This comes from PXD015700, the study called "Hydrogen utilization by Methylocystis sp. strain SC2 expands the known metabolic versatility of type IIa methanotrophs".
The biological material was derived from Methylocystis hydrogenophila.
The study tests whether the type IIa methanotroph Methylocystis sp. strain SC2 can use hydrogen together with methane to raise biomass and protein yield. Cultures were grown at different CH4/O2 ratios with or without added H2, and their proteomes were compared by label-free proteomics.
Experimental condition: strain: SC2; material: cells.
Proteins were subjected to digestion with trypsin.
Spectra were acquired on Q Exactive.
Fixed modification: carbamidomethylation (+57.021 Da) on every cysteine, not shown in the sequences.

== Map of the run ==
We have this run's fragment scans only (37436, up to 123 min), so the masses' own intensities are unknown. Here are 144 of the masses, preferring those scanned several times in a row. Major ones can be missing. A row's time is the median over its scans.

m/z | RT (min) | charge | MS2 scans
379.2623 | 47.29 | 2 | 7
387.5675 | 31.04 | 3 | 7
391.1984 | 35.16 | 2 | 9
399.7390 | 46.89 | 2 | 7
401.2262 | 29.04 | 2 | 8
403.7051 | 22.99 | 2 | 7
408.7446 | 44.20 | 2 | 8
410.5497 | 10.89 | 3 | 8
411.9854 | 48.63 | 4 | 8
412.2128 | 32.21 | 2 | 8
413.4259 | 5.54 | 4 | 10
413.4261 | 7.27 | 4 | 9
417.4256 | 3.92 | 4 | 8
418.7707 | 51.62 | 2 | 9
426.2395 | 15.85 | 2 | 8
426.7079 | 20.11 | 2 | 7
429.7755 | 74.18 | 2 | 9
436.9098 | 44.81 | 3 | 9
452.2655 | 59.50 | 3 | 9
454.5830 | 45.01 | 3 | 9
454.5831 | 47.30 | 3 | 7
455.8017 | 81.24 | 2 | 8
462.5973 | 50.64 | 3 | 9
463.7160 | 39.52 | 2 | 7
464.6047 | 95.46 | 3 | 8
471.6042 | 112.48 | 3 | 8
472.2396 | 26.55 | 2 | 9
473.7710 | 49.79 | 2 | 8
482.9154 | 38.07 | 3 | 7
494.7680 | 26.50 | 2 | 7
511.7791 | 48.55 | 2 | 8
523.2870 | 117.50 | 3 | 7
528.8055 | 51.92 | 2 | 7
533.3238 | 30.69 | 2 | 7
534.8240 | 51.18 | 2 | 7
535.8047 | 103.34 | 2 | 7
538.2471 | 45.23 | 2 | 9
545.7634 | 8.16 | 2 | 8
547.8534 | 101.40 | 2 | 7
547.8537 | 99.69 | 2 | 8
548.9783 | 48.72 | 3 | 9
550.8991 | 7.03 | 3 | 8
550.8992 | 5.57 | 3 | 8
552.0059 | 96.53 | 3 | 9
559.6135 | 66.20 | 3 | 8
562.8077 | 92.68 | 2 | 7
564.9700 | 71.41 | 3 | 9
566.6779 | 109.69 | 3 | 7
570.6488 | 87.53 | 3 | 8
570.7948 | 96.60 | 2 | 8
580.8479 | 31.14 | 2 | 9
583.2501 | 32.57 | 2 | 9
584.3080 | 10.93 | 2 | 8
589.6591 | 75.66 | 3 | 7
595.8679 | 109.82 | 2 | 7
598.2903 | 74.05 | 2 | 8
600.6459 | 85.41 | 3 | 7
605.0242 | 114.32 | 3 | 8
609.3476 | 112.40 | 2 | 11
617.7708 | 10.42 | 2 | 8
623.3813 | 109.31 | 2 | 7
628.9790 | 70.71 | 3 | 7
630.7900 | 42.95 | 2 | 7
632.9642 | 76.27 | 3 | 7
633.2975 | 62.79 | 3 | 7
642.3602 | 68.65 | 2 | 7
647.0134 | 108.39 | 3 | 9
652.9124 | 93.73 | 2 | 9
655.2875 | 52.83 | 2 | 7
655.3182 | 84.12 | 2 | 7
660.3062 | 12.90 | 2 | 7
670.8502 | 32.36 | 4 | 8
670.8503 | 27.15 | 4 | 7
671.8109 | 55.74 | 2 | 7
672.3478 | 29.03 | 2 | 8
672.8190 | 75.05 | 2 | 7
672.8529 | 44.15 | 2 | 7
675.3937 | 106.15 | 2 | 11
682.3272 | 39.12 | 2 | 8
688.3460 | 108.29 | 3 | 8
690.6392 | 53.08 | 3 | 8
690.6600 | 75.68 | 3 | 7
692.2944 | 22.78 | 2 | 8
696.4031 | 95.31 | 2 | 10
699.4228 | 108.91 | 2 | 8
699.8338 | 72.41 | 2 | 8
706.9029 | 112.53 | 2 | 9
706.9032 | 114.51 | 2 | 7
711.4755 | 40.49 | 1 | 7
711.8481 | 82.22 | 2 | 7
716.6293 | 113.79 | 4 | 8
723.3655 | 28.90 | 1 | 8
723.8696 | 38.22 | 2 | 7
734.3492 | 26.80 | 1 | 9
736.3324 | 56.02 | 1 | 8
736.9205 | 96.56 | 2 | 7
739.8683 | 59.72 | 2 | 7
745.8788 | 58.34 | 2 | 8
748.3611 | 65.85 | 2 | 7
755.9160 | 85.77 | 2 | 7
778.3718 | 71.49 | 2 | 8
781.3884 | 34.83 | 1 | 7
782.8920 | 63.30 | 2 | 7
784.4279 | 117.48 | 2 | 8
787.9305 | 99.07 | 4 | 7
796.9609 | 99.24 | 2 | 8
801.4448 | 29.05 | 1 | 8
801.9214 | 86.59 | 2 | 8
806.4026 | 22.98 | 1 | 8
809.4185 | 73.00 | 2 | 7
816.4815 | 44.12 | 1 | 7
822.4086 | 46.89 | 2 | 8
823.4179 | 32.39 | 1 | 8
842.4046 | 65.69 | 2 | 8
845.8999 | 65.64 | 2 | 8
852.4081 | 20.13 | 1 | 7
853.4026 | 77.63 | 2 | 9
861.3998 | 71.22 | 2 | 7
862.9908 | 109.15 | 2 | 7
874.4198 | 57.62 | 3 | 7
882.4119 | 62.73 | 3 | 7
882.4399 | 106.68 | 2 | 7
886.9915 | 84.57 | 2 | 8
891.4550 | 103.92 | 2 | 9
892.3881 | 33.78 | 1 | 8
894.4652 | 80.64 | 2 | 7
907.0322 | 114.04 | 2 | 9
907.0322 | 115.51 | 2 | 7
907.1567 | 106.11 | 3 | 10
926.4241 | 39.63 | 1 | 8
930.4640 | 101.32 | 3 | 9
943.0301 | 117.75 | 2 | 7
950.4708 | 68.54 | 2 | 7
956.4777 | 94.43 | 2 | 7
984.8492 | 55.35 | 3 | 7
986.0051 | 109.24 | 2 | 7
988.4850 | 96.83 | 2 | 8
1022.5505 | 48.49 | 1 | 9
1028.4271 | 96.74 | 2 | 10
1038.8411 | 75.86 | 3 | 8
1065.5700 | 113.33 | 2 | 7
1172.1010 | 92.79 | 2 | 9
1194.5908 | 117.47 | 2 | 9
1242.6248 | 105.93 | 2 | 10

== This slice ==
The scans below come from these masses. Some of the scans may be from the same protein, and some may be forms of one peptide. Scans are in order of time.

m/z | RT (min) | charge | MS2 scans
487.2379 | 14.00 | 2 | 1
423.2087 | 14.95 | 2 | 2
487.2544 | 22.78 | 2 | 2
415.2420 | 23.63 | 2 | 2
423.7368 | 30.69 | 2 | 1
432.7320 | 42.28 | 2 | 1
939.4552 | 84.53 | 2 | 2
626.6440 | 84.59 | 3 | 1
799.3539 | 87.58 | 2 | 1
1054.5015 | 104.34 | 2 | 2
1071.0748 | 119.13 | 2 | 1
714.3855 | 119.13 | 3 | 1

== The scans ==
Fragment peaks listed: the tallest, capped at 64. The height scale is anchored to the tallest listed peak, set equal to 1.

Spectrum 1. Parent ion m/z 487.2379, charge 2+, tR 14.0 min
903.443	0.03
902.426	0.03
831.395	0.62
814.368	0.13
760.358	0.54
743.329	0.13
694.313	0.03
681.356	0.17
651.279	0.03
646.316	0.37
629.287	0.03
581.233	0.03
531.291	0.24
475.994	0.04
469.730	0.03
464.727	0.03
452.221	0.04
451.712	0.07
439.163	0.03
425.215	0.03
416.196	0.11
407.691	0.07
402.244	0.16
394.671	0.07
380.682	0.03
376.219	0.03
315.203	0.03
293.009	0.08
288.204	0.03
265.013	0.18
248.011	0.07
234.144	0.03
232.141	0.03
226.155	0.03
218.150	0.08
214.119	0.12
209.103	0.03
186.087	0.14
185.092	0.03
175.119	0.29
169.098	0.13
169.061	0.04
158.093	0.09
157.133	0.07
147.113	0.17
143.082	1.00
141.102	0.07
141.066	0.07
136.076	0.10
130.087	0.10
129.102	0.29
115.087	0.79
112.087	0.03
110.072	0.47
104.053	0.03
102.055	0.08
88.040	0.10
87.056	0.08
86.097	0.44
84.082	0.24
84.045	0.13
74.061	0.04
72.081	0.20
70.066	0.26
Candidates:
- AAANDENLR, high
Matched peaks:
  143.08 b2
  115.09 a2
  831.40 y7
  760.36 y6
  86.10 immonium L/I
  646.32 y5
  175.12 y1
  531.29 y4
  402.24 y3
  186.09 int(AN)
  743.33 y6-NH3
  84.05 immonium E-H2O
  814.37 y7-NH3
  214.12 b3
  416.20 y7++
  88.04 immonium D
  158.09 y1-NH3
  102.06 immonium E
  87.06 immonium N
  407.69 y7-NH3++
  902.43 y8
  288.20 y2
  380.68 y6++
  112.09 immonium R-NH3
  629.29 y5-NH3

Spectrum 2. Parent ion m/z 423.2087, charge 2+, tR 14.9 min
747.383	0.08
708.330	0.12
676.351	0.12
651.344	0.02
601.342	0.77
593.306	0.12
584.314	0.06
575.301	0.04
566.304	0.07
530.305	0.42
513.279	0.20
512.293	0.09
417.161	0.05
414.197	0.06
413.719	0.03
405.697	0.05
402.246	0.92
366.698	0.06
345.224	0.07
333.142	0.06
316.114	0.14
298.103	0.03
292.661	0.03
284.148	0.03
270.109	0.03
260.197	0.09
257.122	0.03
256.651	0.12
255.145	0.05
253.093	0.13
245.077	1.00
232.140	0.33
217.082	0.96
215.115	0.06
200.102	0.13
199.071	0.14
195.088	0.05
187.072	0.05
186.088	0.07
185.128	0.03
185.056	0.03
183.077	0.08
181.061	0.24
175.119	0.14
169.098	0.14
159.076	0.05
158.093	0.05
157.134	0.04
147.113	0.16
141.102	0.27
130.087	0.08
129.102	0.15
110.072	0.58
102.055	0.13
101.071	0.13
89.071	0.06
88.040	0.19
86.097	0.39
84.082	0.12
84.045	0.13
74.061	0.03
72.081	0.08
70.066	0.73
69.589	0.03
Candidates:
- DEAQGIGR, high
Matched peaks:
  245.08 b2
  217.08 a2
  402.25 y4
  601.34 y6
  530.31 y5
  86.10 immonium L/I
  232.14 y2
  513.28 y5-NH3
  88.04 a1
  175.12 y1
  316.11 b3
  101.07 immonium Q
  102.06 immonium E
  84.05 immonium E-H2O
  200.10 int(AQ)
  345.22 y3
  186.09 int(QG)
  584.31 y6-NH3
  215.12 y2-NH3
  158.09 y1-NH3
  292.66 y6-NH3++
  298.10 b3-H2O

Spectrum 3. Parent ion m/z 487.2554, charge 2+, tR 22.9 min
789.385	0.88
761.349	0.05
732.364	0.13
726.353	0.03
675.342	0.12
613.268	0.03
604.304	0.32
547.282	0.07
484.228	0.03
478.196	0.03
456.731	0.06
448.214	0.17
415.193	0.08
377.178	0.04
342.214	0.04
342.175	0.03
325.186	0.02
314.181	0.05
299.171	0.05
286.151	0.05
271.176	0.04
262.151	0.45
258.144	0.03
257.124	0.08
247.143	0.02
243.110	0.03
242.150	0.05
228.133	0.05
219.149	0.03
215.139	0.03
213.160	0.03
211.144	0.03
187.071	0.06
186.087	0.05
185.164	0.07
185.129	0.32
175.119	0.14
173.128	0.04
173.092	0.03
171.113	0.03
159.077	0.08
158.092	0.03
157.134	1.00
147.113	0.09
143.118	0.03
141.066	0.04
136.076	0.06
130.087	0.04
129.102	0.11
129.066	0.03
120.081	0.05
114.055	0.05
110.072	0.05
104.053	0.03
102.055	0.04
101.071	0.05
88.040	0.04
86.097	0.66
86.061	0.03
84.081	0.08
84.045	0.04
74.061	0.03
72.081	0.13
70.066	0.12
Candidates: no reliable match

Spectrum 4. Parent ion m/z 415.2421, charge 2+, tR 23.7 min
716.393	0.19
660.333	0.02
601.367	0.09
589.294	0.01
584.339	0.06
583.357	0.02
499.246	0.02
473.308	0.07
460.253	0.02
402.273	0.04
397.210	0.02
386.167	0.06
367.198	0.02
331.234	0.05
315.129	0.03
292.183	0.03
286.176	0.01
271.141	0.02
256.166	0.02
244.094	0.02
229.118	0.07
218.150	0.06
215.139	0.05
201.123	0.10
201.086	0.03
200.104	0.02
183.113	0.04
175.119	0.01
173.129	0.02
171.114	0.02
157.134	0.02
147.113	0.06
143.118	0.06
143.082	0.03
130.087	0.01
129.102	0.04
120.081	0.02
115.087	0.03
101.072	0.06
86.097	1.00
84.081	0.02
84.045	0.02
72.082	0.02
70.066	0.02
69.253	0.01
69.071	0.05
Candidates:
- IDQAALAK, high
Matched peaks:
  86.10 immonium L/I
  716.39 y7
  201.12 a2
  601.37 y6
  473.31 y5
  229.12 b2
  101.07 immonium Q
  147.11 y1
  584.34 y6-NH3
  386.17 int(DQAA)
  218.15 y2
  331.23 y3
  129.10 y1-H2O
  402.27 y4
  315.13 int(DQA)
  143.08 int(AA)
  115.09 int(AA-CO)
  499.25 b5
  271.14 int(QAA)
  244.09 int(DQ)
  84.05 immonium Q-NH3
  256.17 int(AAL)
  200.10 int(QA)
  84.08 immonium K-NH3
  130.09 y1-NH3

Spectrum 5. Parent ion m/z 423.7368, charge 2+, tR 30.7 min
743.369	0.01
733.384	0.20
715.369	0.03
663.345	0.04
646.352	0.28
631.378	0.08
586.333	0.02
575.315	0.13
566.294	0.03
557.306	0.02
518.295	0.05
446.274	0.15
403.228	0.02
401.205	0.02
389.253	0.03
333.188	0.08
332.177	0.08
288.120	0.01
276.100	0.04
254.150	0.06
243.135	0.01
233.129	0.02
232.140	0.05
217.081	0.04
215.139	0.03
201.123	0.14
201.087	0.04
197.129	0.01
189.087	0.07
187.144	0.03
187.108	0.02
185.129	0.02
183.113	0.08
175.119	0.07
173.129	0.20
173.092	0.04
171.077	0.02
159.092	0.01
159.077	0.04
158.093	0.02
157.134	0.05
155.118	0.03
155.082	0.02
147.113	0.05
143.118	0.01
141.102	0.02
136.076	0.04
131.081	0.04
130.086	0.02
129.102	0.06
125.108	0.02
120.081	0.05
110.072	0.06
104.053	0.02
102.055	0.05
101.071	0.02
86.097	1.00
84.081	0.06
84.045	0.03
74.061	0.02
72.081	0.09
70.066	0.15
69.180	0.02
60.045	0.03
Candidates:
- LSAELTGR, high
Matched peaks:
  86.10 immonium L/I
  646.35 y6
  173.13 a2
  733.38 y7
  446.27 y4
  201.12 b2
  575.32 y5
  183.11 b2-H2O
  333.19 y3
  175.12 y1
  254.15 b3-H2O
  232.14 y2
  102.06 immonium E
  159.08 int(SA)
  201.09 int(AE)
  173.09 int(AE-CO)
  131.08 int(SA-CO)
  84.05 immonium E-H2O
  715.37 y7-H2O
  215.14 int(LT)
  60.05 immonium S
  187.14 int(LT-CO)
  74.06 immonium T
  158.09 y1-NH3
  401.21 b4
  557.31 y5-H2O
  288.12 int(SAE)
  243.14 int(EL)
  197.13 int(LT-H2O)

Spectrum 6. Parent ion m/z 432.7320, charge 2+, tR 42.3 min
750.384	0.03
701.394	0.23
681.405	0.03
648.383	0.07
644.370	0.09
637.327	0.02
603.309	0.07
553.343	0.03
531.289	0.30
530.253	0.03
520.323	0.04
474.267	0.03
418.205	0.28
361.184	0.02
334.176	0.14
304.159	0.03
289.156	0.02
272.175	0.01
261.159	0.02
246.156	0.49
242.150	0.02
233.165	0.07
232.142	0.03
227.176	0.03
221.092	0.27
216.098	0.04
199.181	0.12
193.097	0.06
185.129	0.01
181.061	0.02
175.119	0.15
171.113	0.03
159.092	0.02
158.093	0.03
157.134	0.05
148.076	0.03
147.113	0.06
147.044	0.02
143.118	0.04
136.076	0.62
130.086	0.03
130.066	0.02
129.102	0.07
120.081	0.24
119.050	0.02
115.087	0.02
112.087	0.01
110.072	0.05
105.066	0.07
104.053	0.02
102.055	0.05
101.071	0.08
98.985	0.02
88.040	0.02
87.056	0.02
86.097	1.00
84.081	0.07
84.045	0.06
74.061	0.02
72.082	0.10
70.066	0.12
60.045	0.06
Candidates:
- YGLIGDAR, high
Matched peaks:
  86.10 immonium L/I
  136.08 immonium Y
  246.16 y2
  531.29 y5
  418.21 y4
  221.09 b2
  701.39 y7
  175.12 y1
  334.18 b3
  199.18 int(LI-CO)
  644.37 y6
  193.10 a2
  143.12 int(GL-CO)
  158.09 y1-NH3
  227.18 int(LI)
  171.11 int(GL)
  88.04 immonium D
  361.18 y3
  112.09 immonium R-NH3

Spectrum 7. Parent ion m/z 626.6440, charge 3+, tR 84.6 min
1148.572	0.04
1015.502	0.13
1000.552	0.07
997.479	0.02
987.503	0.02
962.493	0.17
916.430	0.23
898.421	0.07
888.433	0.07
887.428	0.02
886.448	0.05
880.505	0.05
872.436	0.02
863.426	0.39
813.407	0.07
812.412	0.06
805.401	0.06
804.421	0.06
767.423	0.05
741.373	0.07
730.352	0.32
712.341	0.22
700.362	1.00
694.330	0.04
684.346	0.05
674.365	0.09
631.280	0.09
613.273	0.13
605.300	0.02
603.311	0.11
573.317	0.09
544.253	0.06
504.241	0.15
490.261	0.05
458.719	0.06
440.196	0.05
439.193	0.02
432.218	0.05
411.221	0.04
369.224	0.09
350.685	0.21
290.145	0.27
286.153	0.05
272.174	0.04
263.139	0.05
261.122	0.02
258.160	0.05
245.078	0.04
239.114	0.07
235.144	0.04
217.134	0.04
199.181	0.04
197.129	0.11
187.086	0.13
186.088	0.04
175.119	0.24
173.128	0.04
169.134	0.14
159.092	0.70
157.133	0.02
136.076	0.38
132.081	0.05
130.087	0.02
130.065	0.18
Candidates:
- HTSFASVWVYPVVDDR, high
Matched peaks:
  700.36 y6
  159.09 immonium W
  863.43 y7
  136.08 immonium Y
  730.35 b7
  290.15 y2
  175.12 y1
  916.43 b8
  712.34 b7-H2O
  350.69 y6++
  962.49 y8
  504.24 y4
  169.13 int(PV-CO)
  1015.50 b9
  613.27 b6-H2O
  603.31 y5
  197.13 int(PV)
  631.28 b6
  888.43 a8
  239.11 b2
  898.42 b8-H2O
  544.25 b5
  458.72 b8++
  432.22 y7++
  258.16 int(VW-CO)
  263.14 int(VY)
  286.15 int(VW)
  1148.57 y9
  411.22 int(PVVD)
  235.14 int(VY-CO)
  261.12 int(YP)
  987.50 a9

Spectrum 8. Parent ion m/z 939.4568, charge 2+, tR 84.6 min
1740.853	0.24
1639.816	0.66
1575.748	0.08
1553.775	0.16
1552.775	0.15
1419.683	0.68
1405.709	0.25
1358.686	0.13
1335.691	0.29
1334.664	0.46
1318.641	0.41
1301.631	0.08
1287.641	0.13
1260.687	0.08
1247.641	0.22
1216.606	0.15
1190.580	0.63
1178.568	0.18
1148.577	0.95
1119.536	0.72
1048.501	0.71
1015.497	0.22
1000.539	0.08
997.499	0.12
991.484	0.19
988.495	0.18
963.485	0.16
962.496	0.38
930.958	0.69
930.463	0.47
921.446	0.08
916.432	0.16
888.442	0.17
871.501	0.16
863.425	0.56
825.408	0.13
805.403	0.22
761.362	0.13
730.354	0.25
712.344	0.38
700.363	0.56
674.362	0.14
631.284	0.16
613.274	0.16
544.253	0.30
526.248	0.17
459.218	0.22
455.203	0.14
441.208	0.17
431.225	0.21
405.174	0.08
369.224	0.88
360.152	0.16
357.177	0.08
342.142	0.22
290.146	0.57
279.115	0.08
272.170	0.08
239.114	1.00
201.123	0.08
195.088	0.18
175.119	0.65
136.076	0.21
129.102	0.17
Same neutral mass as scan 7, at another charge and at about the same time. The peaks in common include scan 7's b8, b9, y1, y2, y6, y7, y8 and y9.
Candidates:
- HTSFASVWVYPVVDDR, fairly high
Matched peaks:
  239.11 b2
  1148.58 y9
  930.96 prec-NH3++
  1639.82 y14
  175.12 y1
  290.15 y2
  863.43 y7
  700.36 y6
  930.46 prec-H2O++
  1334.66 y11
  962.50 y8
  712.34 b7-H2O
  544.25 b5
  1405.71 y12
  730.35 b7
  1740.85 y15
  1015.50 b9
  1247.64 y10
  136.08 immonium Y
  1178.57 b10
  526.25 b5-H2O
  888.44 a8
  613.27 b6-H2O
  916.43 b8
  1553.78 y13 isotope
  631.28 b6
  1552.78 y13
  455.20 b4-H2O
  997.50 b9-H2O
  405.17 y3

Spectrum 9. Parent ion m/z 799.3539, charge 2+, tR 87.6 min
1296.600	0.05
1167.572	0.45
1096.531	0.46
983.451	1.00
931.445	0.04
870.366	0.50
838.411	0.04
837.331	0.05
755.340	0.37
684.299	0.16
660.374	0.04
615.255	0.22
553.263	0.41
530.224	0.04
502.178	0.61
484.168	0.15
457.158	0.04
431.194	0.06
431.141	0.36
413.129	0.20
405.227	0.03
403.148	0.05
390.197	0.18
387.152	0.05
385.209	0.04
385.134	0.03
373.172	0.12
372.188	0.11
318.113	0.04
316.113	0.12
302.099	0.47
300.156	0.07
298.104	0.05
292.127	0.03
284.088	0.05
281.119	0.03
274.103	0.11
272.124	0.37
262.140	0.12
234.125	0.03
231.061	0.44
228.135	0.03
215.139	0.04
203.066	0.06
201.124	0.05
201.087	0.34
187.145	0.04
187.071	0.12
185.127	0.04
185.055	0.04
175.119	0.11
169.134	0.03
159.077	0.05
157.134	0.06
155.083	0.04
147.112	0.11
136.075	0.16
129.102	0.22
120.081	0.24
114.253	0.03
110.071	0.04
Candidates:
- DDAQ(+0.98)AILDAMYQDK, high
Matched peaks:
  983.45 y8
  502.18 b5
  870.37 y7
  302.10 b3
  1096.53 y9
  1167.57 y10
  231.06 b2
  553.26 y4
  755.34 y6
  272.12 int(AQ(+0.98)A)
  431.14 b4
  201.09 int(AQ(+0.98))
  129.10 y1-H2O
  615.26 b6
  413.13 b4-H2O
  390.20 y3
  684.30 y5
  136.08 immonium Y
  484.17 b5-H2O
  316.11 int(DAQ(+0.98))
  262.14 y2
  187.07 int(DA)
  373.17 y3-NH3
  274.10 a3
  147.11 y1
  372.19 y3-H2O
  300.16 int(LDA)
  431.19 int(LDAM)
  157.13 int(AI-CO)
  203.07 a2
  1296.60 y11
  387.15 int(DAQ(+0.98)A)
  284.09 b3-H2O
  403.15 a4
  159.08 int(DA-CO)
  318.11 int(DAM)
  185.13 int(AI)
  385.21 int(AQ(+0.98)AI)
  292.13 int(YQ)

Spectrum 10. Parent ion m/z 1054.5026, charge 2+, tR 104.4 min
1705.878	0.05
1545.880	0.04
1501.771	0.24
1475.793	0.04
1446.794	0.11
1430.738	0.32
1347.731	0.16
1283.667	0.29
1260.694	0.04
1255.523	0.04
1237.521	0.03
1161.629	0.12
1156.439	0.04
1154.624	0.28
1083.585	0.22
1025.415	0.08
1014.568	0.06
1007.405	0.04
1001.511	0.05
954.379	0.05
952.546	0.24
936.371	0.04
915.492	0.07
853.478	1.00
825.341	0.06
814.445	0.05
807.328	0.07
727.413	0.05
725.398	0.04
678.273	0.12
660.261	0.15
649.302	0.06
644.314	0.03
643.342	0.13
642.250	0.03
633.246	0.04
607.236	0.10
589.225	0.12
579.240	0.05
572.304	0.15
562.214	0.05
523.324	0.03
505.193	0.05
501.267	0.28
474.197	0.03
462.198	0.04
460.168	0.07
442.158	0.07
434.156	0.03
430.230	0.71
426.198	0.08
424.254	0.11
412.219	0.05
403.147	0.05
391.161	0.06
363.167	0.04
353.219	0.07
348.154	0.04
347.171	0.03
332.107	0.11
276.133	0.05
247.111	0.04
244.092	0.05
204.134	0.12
Candidates: no confident match

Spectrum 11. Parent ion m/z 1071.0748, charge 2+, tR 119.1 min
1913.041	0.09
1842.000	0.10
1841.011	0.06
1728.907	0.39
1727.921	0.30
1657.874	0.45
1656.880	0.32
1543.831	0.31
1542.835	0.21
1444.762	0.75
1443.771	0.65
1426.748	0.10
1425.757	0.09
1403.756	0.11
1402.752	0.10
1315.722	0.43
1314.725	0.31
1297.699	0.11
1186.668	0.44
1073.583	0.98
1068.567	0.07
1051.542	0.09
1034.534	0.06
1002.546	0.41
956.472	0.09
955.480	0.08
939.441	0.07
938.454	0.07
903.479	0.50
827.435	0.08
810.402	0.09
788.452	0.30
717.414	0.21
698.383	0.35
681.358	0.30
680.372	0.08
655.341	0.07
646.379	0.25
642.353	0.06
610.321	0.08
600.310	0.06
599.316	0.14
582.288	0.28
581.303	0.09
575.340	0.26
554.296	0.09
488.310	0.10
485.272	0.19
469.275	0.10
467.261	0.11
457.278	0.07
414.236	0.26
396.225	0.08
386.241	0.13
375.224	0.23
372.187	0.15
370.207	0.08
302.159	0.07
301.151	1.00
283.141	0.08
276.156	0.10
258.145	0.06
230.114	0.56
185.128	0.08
Candidates:
- TQALANVEQIAVDAAASIVEK, high
Matched peaks:
  301.15 b3
  1073.58 y11
  1444.76 y14 isotope
  1443.77 y14
  230.11 b2
  903.48 y9
  1657.87 y16 isotope
  1186.67 y12
  1315.72 y13 isotope
  1002.55 y10
  698.38 b7
  1656.88 y16
  1314.73 y13
  1543.83 y15 isotope
  1727.92 y17
  788.45 y8
  681.36 b7-NH3
  582.29 b6-NH3
  575.34 y5
  414.24 b4
  646.38 y6
  375.22 y3
  717.41 y7
  1542.84 y15
  485.27 b5
  599.32 b6
  386.24 a4
  467.26 b5-H2O
  1297.70 y13-NH3
  488.31 y4
  1426.75 y14-NH3
  1842.00 y18 isotope
  276.16 y2
  581.30 b6-H2O
  1425.76 y14-H2O
  810.40 b8-NH3
  1051.54 b10-NH3
  955.48 b9
  185.13 int(AL)
  396.23 b4-H2O
  680.37 b7-H2O
  283.14 b3-H2O
  370.21 int(ALAN)
  938.45 b9-NH3
  1068.57 b10
  457.28 a5
  258.15 y2-H2O
  1841.01 y18

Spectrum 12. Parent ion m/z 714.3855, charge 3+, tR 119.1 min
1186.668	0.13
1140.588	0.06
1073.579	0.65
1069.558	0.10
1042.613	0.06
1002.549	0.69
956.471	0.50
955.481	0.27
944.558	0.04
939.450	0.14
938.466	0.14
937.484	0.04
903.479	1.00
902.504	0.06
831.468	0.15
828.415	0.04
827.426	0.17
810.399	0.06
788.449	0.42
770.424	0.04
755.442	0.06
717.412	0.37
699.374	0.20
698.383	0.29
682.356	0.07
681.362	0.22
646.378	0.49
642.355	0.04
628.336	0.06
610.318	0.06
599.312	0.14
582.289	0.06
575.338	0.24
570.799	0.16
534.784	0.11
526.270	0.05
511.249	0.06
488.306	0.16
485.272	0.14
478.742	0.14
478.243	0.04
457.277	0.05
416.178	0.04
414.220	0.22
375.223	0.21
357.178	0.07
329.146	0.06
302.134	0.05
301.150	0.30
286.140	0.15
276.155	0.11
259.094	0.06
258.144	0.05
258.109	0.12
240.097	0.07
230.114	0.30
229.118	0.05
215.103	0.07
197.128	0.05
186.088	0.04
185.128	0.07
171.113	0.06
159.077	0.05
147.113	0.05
Same neutral mass as scan 11, in a different charge state and at about the same time. Shared peaks include that scan's y5, y6, y7, y8, y9, y10, y11 and y12.
Candidates:
- TQALANVEQIAVDAAASIVEK, high
Matched peaks:
  903.48 y9
  1002.55 y10
  1073.58 y11
  646.38 y6
  788.45 y8
  717.41 y7
  230.11 b2
  301.15 b3
  698.38 b7
  955.48 b9
  575.34 y5
  681.36 b7-NH3
  375.22 y3
  827.43 b8
  488.31 y4
  286.14 int(AVD)
  485.27 b5
  599.31 b6
  938.47 b9-NH3
  1186.67 y12
  258.11 int(EQ)
  276.16 y2
  357.18 int(VEQ)
  240.10 int(EQ-H2O)
  185.13 int(AL)
  215.10 int(VD)
  171.11 int(AV)
  810.40 b8-NH3
  582.29 b6-NH3
  329.15 int(DAAA)
  229.12 int(VE)
  258.14 y2-H2O
  457.28 a5
  147.11 y1
  159.08 int(AS)
  186.09 int(AN)
  937.48 b9-H2O

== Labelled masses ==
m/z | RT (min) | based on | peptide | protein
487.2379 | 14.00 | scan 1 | AAANDENLR | atpF
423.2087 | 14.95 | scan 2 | DEAQGIGR | atpF
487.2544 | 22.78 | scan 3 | unknown | -
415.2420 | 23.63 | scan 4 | IDQAALAK | atpF
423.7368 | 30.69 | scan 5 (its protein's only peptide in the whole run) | LSAELTGR | Tat pathway signal protein (A0ABX6EG45) (rests on one peptide)
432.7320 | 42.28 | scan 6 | YGLIGDAR | aroB
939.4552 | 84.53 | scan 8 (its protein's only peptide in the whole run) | HTSFASVWVYPVVDDR | prfB (rests on one peptide)
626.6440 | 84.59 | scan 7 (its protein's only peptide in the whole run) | HTSFASVWVYPVVDDR | prfB (rests on one peptide)
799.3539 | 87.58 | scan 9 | DDAQ(+0.98)AILDAMYQDK | aroB
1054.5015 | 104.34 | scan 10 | unknown | -
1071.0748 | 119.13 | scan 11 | TQALANVEQIAVDAAASIVEK | atpF
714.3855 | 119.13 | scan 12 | TQALANVEQIAVDAAASIVEK | atpF

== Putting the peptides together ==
- Scans 1, 2, 4, 11 and 12: 4 peptides of ATP synthase subunit b (atpF, A0ABX6EFS8, Methylocystis rosea). These scans cover residues 111-119, 123-130, 167-187 and 193-200 of its 206 residues.
- Scans 6 and 9: 2 peptides of Multifunctional fusion protein (aroB, A0ABX6EJC9, Methylocystis rosea). These scans cover residues 422-429 and 549-562 of its 602 residues.